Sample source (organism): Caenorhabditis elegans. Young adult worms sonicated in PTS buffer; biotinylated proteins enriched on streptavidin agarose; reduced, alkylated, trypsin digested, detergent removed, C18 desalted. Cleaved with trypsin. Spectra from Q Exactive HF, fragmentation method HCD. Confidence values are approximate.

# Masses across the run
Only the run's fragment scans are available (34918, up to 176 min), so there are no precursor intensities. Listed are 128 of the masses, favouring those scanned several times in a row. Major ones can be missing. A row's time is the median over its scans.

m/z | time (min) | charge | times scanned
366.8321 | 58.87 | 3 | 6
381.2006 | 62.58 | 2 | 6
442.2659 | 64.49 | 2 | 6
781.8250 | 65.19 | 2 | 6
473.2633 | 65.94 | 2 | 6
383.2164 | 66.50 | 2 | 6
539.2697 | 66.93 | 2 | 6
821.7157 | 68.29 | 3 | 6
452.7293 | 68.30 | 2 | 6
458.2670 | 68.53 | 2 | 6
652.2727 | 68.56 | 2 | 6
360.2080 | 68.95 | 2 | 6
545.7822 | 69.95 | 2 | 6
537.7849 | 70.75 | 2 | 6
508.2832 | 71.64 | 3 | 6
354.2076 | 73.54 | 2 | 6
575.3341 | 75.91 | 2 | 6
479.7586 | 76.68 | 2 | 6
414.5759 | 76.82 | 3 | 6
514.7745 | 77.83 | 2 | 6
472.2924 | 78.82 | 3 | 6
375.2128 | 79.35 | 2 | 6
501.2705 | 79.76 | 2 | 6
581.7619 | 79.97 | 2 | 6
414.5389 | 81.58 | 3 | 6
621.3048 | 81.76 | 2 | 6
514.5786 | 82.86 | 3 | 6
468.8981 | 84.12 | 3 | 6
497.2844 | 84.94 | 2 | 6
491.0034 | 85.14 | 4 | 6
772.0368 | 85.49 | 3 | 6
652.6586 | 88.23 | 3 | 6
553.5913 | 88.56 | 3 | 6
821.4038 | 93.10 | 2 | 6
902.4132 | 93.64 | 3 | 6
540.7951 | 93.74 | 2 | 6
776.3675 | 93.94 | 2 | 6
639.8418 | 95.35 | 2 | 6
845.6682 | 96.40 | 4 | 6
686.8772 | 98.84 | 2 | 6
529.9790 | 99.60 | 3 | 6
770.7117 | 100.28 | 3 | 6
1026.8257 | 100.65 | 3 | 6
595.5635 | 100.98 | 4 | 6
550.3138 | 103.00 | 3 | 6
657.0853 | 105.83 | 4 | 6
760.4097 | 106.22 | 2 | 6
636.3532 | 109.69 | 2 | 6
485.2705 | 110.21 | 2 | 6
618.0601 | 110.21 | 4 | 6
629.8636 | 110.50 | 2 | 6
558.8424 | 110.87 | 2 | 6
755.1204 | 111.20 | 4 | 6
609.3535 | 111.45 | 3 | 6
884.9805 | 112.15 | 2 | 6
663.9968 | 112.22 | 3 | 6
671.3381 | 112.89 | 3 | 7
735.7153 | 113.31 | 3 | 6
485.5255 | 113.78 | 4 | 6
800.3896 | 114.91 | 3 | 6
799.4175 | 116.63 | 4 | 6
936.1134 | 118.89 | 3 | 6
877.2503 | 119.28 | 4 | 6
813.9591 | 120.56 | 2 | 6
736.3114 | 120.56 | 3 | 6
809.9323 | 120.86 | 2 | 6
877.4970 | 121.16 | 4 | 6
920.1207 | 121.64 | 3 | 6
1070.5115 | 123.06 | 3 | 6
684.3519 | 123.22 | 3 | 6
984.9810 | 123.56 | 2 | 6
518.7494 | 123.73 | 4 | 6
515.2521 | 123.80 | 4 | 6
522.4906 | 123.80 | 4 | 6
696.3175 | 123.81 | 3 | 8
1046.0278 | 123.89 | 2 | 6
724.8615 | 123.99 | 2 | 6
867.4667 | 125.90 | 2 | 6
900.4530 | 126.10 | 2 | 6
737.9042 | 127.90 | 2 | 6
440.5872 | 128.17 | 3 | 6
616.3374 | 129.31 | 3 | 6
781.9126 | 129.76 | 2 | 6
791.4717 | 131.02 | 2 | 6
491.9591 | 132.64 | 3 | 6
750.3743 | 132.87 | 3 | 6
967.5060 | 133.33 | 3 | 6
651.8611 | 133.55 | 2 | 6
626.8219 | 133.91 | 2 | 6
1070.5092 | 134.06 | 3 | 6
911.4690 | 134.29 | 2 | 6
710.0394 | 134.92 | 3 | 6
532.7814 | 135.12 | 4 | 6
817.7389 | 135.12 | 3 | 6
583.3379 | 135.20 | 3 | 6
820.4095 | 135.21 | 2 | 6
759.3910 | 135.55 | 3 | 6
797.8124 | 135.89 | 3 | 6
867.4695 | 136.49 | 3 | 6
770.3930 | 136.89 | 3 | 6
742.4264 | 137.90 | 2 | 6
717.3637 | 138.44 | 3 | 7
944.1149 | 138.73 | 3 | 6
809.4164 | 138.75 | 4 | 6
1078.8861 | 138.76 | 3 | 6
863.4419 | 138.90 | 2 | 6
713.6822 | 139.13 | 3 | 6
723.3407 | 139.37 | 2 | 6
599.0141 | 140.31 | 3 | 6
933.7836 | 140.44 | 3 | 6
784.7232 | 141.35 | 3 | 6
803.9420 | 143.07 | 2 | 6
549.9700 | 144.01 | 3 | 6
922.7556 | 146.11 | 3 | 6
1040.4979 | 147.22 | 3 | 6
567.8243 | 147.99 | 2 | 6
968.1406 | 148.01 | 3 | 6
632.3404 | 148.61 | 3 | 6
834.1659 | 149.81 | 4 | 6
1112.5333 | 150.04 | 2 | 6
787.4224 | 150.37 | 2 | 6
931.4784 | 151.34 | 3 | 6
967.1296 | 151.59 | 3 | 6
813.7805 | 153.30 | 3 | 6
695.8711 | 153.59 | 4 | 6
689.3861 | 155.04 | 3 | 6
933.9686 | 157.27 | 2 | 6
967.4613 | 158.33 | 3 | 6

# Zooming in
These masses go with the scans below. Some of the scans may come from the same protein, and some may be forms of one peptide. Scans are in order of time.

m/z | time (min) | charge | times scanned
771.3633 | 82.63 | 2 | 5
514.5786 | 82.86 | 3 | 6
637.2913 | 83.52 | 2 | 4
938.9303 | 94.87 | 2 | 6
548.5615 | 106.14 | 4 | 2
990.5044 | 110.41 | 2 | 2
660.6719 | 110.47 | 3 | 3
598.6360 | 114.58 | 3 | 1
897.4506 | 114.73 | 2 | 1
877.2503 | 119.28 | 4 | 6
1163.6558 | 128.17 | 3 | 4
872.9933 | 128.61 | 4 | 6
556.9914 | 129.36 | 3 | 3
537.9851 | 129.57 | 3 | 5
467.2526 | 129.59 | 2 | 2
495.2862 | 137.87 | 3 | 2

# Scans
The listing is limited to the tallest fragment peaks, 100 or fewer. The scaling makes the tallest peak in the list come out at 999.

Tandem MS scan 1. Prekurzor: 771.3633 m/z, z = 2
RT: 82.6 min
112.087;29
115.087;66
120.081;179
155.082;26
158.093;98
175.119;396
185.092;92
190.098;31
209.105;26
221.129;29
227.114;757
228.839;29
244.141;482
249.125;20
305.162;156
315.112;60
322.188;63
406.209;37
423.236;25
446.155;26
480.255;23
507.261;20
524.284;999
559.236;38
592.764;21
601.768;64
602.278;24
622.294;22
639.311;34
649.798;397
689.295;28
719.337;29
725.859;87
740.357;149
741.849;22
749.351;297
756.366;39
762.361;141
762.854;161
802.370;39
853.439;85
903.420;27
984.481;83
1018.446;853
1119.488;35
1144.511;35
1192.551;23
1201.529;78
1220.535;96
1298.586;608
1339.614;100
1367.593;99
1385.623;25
Proposed peptide: SRPGC(cam)MITDTTFR
Confidence: 0.99
What each peak is:
mz,ion
524.284,y4
1018.446,b9
227.114,b2-NH3
1298.586,y11
244.141,b2
649.798,y11++
175.119,y1
120.081,immonium F
762.854,precursor-NH3++
305.162,y2-NH3
740.357,y6
762.361,precursor-H2O++
1339.614,a12
1367.593,b12
158.093,y1-NH3
1220.535,b11
853.439,y7
984.481,y8
1201.529,y10
601.768,b11-H2O++
322.188,y2
315.112,int. PGC(cam)
802.370,b7
559.236,int. PGC(cam)MI
406.209,y3-NH3
1144.511,y9
1119.488,b10
639.311,y5
719.337,y12-NH3++
221.129,int. TF-CO
112.087,immonium R-NH3
689.295,b6
903.420,b8
155.082,int. PG
446.155,int. PGC(cam)M
423.236,y3
1192.551,a11
592.764,y10-NH3++
507.261,y4-NH3
249.125,int. TF

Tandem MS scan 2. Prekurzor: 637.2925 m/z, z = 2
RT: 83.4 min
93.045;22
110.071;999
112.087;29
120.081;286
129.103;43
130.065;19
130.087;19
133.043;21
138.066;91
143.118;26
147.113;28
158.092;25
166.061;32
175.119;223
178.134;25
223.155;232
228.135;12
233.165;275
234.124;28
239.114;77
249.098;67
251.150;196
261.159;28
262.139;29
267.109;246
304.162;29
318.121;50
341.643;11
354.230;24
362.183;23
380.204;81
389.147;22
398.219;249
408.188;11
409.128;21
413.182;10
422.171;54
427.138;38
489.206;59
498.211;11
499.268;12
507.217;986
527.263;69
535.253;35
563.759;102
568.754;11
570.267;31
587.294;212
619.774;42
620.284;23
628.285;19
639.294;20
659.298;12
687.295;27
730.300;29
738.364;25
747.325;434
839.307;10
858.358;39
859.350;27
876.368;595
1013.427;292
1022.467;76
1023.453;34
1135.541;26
Proposed peptide: FLHEC(cam)PWER
Confidence: 0.99
What each peak is:
mz,ion
110.071,immonium H
507.217,y7++
876.368,y6
747.325,y5
1013.427,y7
120.081,immonium F
233.165,a2
398.219,b3
267.109,int. HE
175.119,y1
587.294,y4
563.759,y8++
380.204,b3-H2O
239.114,int. HE-CO
527.263,b4
249.098,int. HE-H2O
858.358,y6-H2O
427.138,int. HEC(cam)
570.267,y4-NH3
730.300,y5-NH3
112.087,immonium R-NH3
304.162,y2
261.159,b2
687.295,b5
158.092,y1-NH3
409.128,int. HEC(cam)-H2O
133.043,immonium C(cam)
628.285,precursor-H2O++
499.268,a4
659.298,a5
498.211,y7-H2O++
413.182,int. PWE
Probable second peptide in the scan: HIEMQVLC(cam)DK/2 at m/z 636.81, with y1 147.113, b2 251.150, y2 262.139, y3 422.171, y4 535.253, b5 639.294, b6 738.364, y8 1022.467

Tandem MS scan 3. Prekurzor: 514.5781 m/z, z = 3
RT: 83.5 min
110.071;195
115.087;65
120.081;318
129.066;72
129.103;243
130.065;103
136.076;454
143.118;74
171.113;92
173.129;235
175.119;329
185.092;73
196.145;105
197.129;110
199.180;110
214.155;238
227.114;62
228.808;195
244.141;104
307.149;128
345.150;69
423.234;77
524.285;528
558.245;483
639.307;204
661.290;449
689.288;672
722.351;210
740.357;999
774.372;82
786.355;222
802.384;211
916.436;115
The same neutral mass as scan 1, in a different charge state. The peaks in common include that scan's b2, b6, b7, y1, y3, y4, y5 and y6.
Proposed peptide: SRPGC(cam)MITDTTFR
Confidence: 0.99
What each peak is:
mz,ion
740.357,y6
689.288,b6
524.285,y4
558.245,b5
661.290,a6
175.119,y1
120.081,immonium F
802.384,b7
722.351,y6-H2O
639.307,y5
244.141,b2
774.372,a7
423.234,y3
345.150,b6++
227.114,b2-NH3

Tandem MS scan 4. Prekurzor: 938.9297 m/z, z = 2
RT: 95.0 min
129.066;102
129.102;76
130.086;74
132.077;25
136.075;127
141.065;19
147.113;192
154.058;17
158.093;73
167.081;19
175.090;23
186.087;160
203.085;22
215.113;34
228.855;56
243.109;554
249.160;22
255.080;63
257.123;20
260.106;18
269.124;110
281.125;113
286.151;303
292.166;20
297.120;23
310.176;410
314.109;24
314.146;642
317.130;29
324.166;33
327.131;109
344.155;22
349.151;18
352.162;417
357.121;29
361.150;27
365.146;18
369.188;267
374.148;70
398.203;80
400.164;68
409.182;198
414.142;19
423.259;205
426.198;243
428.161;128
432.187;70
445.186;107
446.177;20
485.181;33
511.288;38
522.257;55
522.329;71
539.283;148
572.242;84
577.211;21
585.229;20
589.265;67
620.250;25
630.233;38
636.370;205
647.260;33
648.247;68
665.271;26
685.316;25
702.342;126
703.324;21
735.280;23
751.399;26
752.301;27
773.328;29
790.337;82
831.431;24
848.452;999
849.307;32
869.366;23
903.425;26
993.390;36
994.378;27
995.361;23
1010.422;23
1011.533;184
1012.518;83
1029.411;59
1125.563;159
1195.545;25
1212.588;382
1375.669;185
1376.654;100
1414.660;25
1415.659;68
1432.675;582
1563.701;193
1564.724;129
Proposed peptide: GANAMGYSNYPDNVIYK
Confidence: 0.99
What each peak is:
mz,ion
848.452,y7
314.146,b4
1432.675,y12
243.109,b3
310.176,y2
1212.588,y10
286.151,a4
426.198,int. PDNV
636.370,y5
423.259,y3
1563.701,y13
147.113,y1
186.087,int. AN
1125.563,y9
539.283,int. PDNVI
428.161,b5-NH3
136.075,immonium Y
702.342,int. PDNVIY
327.131,int. PDN
445.186,b5
129.066,b2
129.102,y1-H2O
130.086,y1-NH3
158.093,int. AN-CO
522.329,y4
374.148,int. NAMG
1415.659,y12-NH3
648.247,b7-NH3
1029.411,b10
215.113,a3
485.181,b6-NH3
647.260,b7-H2O
317.130,int. NAM
752.301,b8
665.271,b7
751.399,y6
1414.660,y12-H2O
831.431,y7-NH3
735.280,b8-NH3
175.090,int. AM-CO
297.120,b4-NH3
203.085,int. AM
292.166,y2-H2O
257.123,int. ANA
365.146,int. YSN
260.106,int. AMG

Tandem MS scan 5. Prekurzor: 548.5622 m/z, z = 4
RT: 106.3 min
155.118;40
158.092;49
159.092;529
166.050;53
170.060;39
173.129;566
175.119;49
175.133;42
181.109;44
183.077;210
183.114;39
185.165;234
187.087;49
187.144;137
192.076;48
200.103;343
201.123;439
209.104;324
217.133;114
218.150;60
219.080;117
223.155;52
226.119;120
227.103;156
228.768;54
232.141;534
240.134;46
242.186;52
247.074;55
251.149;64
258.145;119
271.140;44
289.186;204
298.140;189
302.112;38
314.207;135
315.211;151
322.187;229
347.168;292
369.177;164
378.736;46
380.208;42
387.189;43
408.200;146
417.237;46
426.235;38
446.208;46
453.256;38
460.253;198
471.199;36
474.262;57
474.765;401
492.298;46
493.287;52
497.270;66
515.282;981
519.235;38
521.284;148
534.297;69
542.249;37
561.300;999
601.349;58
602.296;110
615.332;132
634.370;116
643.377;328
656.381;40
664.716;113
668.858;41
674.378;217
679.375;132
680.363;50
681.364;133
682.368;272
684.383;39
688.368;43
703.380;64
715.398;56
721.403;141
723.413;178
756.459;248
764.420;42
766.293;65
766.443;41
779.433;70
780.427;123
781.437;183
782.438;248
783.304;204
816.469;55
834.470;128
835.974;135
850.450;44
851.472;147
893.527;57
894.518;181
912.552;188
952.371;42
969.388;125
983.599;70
Proposed peptide: AQAHILSIKDMAGVLKPEAAK
Confidence: 0.99
What each peak is:
mz,ion
515.282,y5
201.123,y2-NH3
200.103,b2
643.377,y6
682.368,b20+++
756.459,y7
322.187,y6++
183.077,b2-NH3
289.186,y3
298.140,int. PEA
912.552,y9
369.177,int. PEAA
521.284,b5
408.200,b4
721.403,b7
314.207,int. ILS
835.974,y16++
679.375,y13++
615.332,y12++
834.470,b8
258.145,y5++
634.370,b6
664.716,y19+++
779.433,y15++
983.599,y10
497.270,y5-H2O
703.380,b7-H2O
218.150,y2
816.469,b8-H2O
493.287,a5
378.736,y7++
492.298,y10++
446.208,int. KDMA
271.140,b3
668.858,b13++
426.235,int. KPEA
453.256,y13+++

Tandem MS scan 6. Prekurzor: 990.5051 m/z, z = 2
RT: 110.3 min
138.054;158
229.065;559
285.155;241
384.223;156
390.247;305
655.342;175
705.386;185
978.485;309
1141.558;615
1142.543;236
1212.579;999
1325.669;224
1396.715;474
Proposed peptide: AGGVVEAAIAYTGDVTDKSR
Confidence: 0.90
What each peak is:
mz,ion
1212.579,y11
1141.558,y10
1396.715,y13
978.485,y9
390.247,y3
285.155,b4
1325.669,y12
705.386,y6
655.342,b8
384.223,b5

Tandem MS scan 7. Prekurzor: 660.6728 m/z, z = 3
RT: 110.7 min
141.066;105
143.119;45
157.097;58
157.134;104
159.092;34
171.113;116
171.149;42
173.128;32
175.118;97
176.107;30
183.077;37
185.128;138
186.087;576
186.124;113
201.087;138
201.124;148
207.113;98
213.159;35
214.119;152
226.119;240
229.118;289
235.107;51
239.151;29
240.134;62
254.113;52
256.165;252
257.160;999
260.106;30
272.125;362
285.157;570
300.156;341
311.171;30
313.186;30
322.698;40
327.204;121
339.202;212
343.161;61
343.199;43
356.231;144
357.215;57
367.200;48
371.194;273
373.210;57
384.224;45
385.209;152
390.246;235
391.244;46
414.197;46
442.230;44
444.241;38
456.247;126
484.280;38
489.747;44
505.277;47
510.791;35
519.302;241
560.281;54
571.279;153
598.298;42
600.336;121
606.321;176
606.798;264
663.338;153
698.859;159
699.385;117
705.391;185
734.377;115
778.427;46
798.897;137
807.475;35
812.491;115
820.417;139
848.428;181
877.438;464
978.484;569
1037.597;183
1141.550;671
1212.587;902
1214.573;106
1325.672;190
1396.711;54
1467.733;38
Same neutral mass as scan 6, at another charge and at about the same time. Recurring here: that scan's b5, y3, y6, y9, y10, y11, y12 and y13.
Proposed peptide: AGGVVEAAIAYTGDVTDKSR
Confidence: 0.99
What each peak is:
mz,ion
257.160,a4
1212.587,y11
1141.550,y10
186.087,b3
285.157,b4
978.484,y9
877.438,y8
272.125,int. EAA
300.156,int. VEA
229.118,int. VE
371.194,int. VEAA
606.798,y11++
256.165,int. GVV
390.246,y3
1325.672,y12
705.391,y6
848.428,y16++
606.321,y5
698.859,y13++
571.279,y10++
663.338,y12++
385.209,int. GVVE
214.119,int. GGV
201.124,int. VT
356.231,a5
820.417,y7
185.128,int. AI
201.087,int. EA
798.897,y15++
327.204,int. AAIA
734.377,y14++
157.134,int. AI-CO
207.113,int. AY-CO
175.118,y1
157.097,int. GV
1396.711,y13
254.113,int. EAA-H2O
235.107,int. AY
505.277,y4
384.224,b5
489.747,y9++
1467.733,y14
183.077,int. EA-H2O
173.128,int. VT-CO
313.186,int. GGVV

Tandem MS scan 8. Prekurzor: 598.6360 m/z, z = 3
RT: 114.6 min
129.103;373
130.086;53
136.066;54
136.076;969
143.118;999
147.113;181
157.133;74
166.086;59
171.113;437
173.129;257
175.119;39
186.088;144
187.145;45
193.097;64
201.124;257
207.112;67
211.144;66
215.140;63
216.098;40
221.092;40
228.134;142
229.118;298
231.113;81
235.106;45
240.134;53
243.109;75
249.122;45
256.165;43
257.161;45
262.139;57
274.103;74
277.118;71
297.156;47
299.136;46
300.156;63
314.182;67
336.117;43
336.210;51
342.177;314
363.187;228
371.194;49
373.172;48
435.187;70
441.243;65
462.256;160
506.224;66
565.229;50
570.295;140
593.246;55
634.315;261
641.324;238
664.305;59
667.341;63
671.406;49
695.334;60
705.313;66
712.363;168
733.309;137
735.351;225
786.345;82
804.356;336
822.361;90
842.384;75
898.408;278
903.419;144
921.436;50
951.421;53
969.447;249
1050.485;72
Proposed peptide: (cam)-AGGVVEAAIAYTGDVTDK
Confidence: 0.70
What each peak is:
mz,ion
136.076,immonium Y
129.103,y1-H2O
342.177,b4
898.408,y8
969.447,y9
641.324,b7
363.187,y3
735.351,y7
147.113,y1
712.363,b8
462.256,y4
186.088,b2
570.295,b6
243.109,b3
274.103,int. TGD
314.182,a4
441.243,b5
300.156,int. VEA
262.139,y2
130.086,y1-NH3
371.194,int. VEAA
373.172,int. TGDV
256.165,int. GVV

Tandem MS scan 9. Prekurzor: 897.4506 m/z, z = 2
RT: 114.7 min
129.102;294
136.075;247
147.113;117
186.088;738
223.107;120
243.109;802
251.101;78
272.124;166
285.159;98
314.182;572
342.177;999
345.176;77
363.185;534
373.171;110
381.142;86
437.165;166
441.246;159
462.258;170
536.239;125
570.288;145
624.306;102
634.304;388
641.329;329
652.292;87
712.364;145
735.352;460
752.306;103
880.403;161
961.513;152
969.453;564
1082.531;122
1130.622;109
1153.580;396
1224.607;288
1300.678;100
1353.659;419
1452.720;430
Proposed peptide: (cam)-AGGVVEAAIAYTGDVTDK
Confidence: 0.70
What each peak is:
mz,ion
342.177,b4
243.109,b3
186.088,b2
314.182,a4
969.453,y9
363.185,y3
735.352,y7
1452.720,y14
1353.659,y13
1153.580,y11
634.304,y6
641.329,b7
129.102,y1-H2O
1224.607,y12
136.075,immonium Y
462.258,y4
437.165,int. YTGD
272.124,int. EAA
880.403,y8-H2O
441.246,b5
570.288,b6
712.364,b8
1082.531,y10
147.113,y1
373.171,int. TGDV
345.176,y3-H2O

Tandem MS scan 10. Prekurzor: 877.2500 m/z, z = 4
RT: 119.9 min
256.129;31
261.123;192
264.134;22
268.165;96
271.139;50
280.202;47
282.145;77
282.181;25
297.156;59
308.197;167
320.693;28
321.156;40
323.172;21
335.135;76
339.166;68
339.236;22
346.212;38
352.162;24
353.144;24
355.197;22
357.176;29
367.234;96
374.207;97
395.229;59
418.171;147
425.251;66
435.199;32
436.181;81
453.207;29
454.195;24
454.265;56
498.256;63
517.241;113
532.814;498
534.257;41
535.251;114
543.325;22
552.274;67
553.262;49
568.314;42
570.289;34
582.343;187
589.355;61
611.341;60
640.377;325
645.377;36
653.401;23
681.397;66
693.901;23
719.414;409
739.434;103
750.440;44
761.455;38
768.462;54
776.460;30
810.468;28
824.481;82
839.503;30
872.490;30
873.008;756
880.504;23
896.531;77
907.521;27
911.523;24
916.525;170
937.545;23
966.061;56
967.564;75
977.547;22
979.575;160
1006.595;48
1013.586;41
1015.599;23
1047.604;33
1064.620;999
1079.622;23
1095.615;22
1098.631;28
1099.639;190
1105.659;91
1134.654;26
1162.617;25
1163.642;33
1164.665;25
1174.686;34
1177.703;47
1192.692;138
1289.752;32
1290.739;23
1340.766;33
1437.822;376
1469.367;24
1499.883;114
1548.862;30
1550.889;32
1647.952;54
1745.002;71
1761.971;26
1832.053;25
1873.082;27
Proposed peptide: VNGPTTPLATDLKPAVVSPPIPYIPAGAKPPTGLR
Confidence: 0.99
What each peak is:
mz,ion
1064.620,y11
873.008,y17++
532.814,y11++
719.414,y14++
1437.822,y14
640.377,y6
261.123,int. PY
1099.639,y22++
582.343,y17+++
916.525,y18++
308.197,int. PPI
979.575,y29+++
374.207,int. IPY
367.234,int. PAVV
268.165,int. PAV
824.481,y16++
896.531,y9
282.145,int. SPP
967.564,y10
1745.002,y17
552.274,b6-H2O
681.397,int. PPIPYI
425.251,int. PAGAK
498.256,int. PLATD
589.355,y12++
611.341,int. PLATDL
395.229,int. SPPI
297.156,int. PAGA
454.265,int. DLKP
966.061,y19++
1647.952,y16
271.139,b3
553.262,b6-NH3
1006.595,y20-H2O++
1177.703,y12
568.314,int. PPIPY
570.289,b6
1340.766,y13
1047.604,y11-NH3
1550.889,y15
256.129,int. GPT
839.503,y8
872.490,b18-H2O++
357.176,int. GPTT
320.693,y6++
907.521,y18-H2O++
1761.971,b18
1832.053,y18
282.181,int. PLA
1162.617,b12-H2O
1015.599,y20++
339.236,int. LKP
264.134,int. SPP-H2O
543.325,y5

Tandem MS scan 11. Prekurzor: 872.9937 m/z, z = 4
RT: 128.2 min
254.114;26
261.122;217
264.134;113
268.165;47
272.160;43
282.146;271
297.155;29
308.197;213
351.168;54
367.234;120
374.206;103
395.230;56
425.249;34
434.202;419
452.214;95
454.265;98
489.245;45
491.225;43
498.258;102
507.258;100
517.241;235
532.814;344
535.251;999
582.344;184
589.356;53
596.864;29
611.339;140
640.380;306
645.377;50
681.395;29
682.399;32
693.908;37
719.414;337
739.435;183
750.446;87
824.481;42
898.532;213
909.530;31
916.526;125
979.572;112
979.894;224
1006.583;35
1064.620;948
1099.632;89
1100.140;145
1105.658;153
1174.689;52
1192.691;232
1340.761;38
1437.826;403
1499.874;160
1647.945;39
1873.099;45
Proposed peptide: VN(-nh3)GPTTPLATDLKPAVVSPPIPYIPAGAKPPTGLR
Confidence: 0.35
What each peak is:
mz,ion
535.251,b6-H2O
1064.620,y11
434.202,b5-H2O
1437.826,y14
532.814,y11++
719.414,y14++
640.380,y6
282.146,int. SPP
261.122,int. PY
308.197,int. PPI
582.344,y17+++
1100.140,y22++ 13C
611.339,int. PLATDL
916.526,y18++
367.234,int. PAVV
264.134,int. SPP-H2O
979.572,y29+++
374.206,int. IPY
498.258,int. PLATD
454.265,int. DLKP
452.214,b5
1099.632,y22++
395.230,int. SPPI
351.168,b4
589.356,y12++
268.165,int. PAV
272.160,int. TGL
824.481,y16++
1647.945,y16
1340.761,y13
1006.583,y20-H2O++
425.249,int. PAGAK
909.530,y27+++
681.395,int. PPIPYI
297.155,int. PAGA
254.114,b3

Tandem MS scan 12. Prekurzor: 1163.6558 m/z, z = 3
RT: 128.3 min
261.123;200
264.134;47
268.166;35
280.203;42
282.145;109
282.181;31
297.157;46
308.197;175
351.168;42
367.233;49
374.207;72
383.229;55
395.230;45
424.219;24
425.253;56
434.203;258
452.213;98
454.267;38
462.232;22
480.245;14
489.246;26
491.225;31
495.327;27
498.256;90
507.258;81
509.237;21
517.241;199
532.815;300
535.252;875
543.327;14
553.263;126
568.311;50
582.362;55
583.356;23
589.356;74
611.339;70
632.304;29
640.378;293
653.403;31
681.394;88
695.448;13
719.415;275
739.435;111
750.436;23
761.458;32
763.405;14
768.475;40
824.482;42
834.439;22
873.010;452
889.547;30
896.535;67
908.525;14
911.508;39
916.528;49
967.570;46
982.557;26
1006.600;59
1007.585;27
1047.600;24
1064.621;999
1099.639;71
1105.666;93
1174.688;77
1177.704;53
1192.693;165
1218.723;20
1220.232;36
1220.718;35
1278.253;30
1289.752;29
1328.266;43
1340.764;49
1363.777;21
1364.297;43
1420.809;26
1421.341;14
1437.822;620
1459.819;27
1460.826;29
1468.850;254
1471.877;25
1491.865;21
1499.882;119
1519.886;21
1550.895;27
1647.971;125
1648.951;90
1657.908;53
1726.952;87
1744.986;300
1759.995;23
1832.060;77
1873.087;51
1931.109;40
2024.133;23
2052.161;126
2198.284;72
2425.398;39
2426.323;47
Relative to scan 10, this peptide measures about 17.03 Da lighter. Shared peaks include scan 10's y14++, y15, y16, y16++, y17++, y18, y18++ and y22++. Moved by the same mass: scan 10's b6 to 553.263.
Proposed peptide: VN(-nh3)GPTTPLATDLKPAVVSPPIPYIPAGAKPPTGLR
Confidence: 0.70
What each peak is:
mz,ion
1064.621,y11
535.252,b6-H2O
1437.822,y14
873.010,y17++
532.815,y11++
1744.986,precursor++
640.378,y6
719.415,y14++
434.203,b5-H2O
1468.850,y29++
261.123,int. PY
308.197,int. PPI
2052.161,b21
553.263,b6
1647.971,y16
282.145,int. SPP
452.213,b5
498.256,int. PLATD
681.394,int. PPIPYI
1726.952,b18-H2O
1832.060,y18
589.356,y12++
2198.284,y22
374.207,int. IPY
1099.639,y22++
611.339,int. PLATDL
896.535,y9
1006.600,y20-H2O++
425.253,int. PAGAK
383.229,int. TPLA
1177.704,y12
1657.908,b17
568.311,int. PPIPY
916.528,y18++
1340.764,y13
367.233,int. PAVV
264.134,int. SPP-H2O
967.570,y10
297.157,int. PAGA
395.230,int. SPPI
1328.266,y26++
351.168,b4
824.482,y16++
768.475,y7
1931.109,y19
454.267,int. DLKP
1220.232,y24++
268.166,int. PAV
282.181,int. PLA
632.304,b7-H2O
1550.895,y15
1420.809,y14-NH3
424.219,a5
1047.600,y11-NH3
2024.133,a21
834.439,b9
1363.777,y27++
543.327,y5
763.405,b8

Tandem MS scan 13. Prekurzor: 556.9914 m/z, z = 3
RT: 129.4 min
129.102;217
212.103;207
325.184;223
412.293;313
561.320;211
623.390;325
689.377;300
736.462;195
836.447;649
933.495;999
Proposed peptide: (cam)-KLIPNIPFQC(cam)LLR
Confidence: 0.45
Runners-up: K(cam)LIPNIPFQC(cam)LLR [0.05]
What each peak is (top candidate):
mz,ion
933.495,y7
836.447,y6
623.390,b5
412.293,b3
689.377,y5
561.320,y4
212.103,int. PN

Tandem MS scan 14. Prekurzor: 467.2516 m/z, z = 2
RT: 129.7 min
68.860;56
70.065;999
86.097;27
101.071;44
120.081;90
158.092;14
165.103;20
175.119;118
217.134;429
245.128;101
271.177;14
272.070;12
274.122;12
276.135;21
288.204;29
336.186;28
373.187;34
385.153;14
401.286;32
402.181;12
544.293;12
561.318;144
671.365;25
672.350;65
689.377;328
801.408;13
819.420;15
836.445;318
Proposed peptide: PFQC(cam)LLR
Confidence: 0.99
What each peak is:
mz,ion
70.065,immonium P
217.134,a2
689.377,y5
836.445,y6
561.318,y4
175.119,y1
245.128,b2
120.081,immonium F
672.350,y5-NH3
101.071,immonium Q
373.187,b3
401.286,y3
288.204,y2
86.097,immonium L/I
276.135,int. FQ
819.420,y6-NH3
271.177,y2-NH3
158.092,y1-NH3
402.181,int. QC(cam)L
274.122,int. C(cam)L
544.293,y4-NH3

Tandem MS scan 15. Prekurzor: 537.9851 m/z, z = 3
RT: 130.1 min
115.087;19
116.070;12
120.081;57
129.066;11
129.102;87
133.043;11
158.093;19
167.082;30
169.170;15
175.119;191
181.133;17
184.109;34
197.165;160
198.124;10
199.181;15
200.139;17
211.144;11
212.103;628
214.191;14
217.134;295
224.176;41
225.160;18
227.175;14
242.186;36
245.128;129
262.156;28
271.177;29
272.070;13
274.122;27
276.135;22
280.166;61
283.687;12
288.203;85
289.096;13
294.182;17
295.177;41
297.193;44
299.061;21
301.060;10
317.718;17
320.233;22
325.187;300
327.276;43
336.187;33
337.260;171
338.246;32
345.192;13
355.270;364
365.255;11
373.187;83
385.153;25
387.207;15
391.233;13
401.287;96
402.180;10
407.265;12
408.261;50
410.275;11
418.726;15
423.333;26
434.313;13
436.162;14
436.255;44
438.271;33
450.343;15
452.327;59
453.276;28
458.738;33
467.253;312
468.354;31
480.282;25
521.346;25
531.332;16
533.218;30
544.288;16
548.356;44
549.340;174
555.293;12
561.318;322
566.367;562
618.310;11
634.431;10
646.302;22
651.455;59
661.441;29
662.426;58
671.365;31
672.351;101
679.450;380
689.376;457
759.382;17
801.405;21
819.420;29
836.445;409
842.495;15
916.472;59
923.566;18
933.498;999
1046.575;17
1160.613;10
Relative to scan 14, this peptide measures about 678.44 Da heavier. The peaks in common include that scan's y1, y2, y3, y4, y5 and y6. Moved by the same mass: that scan's b2 to 923.566 (b8 here).
Proposed peptide: KLIPNIPFQC(cam)LLR
Confidence: 0.99
What each peak is:
mz,ion
933.498,y7
212.103,int. PN
566.367,b5
689.376,y5
836.445,y6
679.450,b6
355.270,b3
561.318,y4
467.253,y7++
325.187,int. IPN
217.134,int. PF-CO
175.119,y1
549.340,b5-NH3
337.260,b3-H2O
245.128,int. PF
672.351,y5-NH3
401.287,y3
288.203,y2
373.187,int. PFQ
452.327,b4
651.455,a6
916.472,y7-NH3
662.426,b6-NH3
120.081,immonium F
548.356,b5-H2O
327.276,a3
224.176,b2-H2O
242.186,b2
184.109,int. PN-CO
438.271,int. LIPN
458.738,y7-NH3++
338.246,b3-NH3
533.218,int. PFQC(cam)
271.177,y2-NH3
819.420,y6-NH3
661.441,b6-H2O
274.122,int. C(cam)L
276.135,int. FQ
646.302,int. PFQC(cam)L
158.093,y1-NH3
923.566,b8
225.160,b2-NH3
1046.575,y8
759.382,int. PFQC(cam)LL
544.288,y4-NH3
418.726,y6++
199.181,int. LI-CO
387.207,int. C(cam)LL
214.191,a2
436.162,int. FQC(cam)
227.175,int. LI
345.192,y5++
289.096,int. QC(cam)
434.313,b4-H2O
283.687,b5++
133.043,immonium C(cam)
211.144,int. IP
402.180,int. QC(cam)L

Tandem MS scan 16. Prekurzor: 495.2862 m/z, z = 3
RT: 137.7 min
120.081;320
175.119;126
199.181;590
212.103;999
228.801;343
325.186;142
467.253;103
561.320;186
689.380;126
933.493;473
Compared with scan 15, this peptide measures about 128.10 Da lighter. Shared peaks include scan 15's y1, y4, y5, y7 and y7++.
Proposed peptide: LIPNIPFQC(cam)LLR
Confidence: 0.90
What each peak is:
mz,ion
212.103,int. PN
199.181,a2
933.493,y7
120.081,immonium F
561.320,y4
325.186,int. IPN
175.119,y1
689.380,y5
467.253,y7++

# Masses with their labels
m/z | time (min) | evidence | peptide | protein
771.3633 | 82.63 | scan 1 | SRPGC(cam)MITDTTFR | pyc-1
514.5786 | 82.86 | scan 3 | SRPGC(cam)MITDTTFR | pyc-1
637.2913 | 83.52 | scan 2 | FLHEC(cam)PWER | pyc-1
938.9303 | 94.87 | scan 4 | GANAMGYSNYPDNVIYK | pyc-1
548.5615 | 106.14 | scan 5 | AQAHILSIKDMAGVLKPEAAK | pyc-1
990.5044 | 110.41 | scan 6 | AGGVVEAAIAYTGDVTDKSR | pyc-1
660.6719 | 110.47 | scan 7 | AGGVVEAAIAYTGDVTDKSR | pyc-1
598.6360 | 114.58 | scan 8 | (cam)-AGGVVEAAIAYTGDVTDK (uncertain) | pyc-1, if the peptide is right
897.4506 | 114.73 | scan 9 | (cam)-AGGVVEAAIAYTGDVTDK (uncertain) | pyc-1, if the peptide is right
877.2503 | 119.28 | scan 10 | VNGPTTPLATDLKPAVVSPPIPYIPAGAKPPTGLR | pyc-1
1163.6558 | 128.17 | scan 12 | VN(-nh3)GPTTPLATDLKPAVVSPPIPYIPAGAKPPTGLR (uncertain) | pyc-1, if the peptide is right
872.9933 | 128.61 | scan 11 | VN(-nh3)GPTTPLATDLKPAVVSPPIPYIPAGAKPPTGLR (only a guess) | pyc-1, if the peptide is right
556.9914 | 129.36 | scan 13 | (cam)-KLIPNIPFQC(cam)LLR (only a guess) | pyc-1, if the peptide is right
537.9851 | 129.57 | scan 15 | KLIPNIPFQC(cam)LLR | pyc-1
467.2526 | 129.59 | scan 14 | PFQC(cam)LLR | pyc-1
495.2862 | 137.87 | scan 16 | LIPNIPFQC(cam)LLR | pyc-1

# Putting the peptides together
- Scans 1, 2, 3, 4, 5, 6, 7, 10, 14, 15 and 16: 9 peptides of Pyruvate carboxylase 1 (pyc-1, O17732). These scans cover residues 504-538, 555-567, 614-622, 628-657, 692-711 and 729-749 of its 1175 residues. Scans 8, 9, 11, 12 and 13 may belong here too.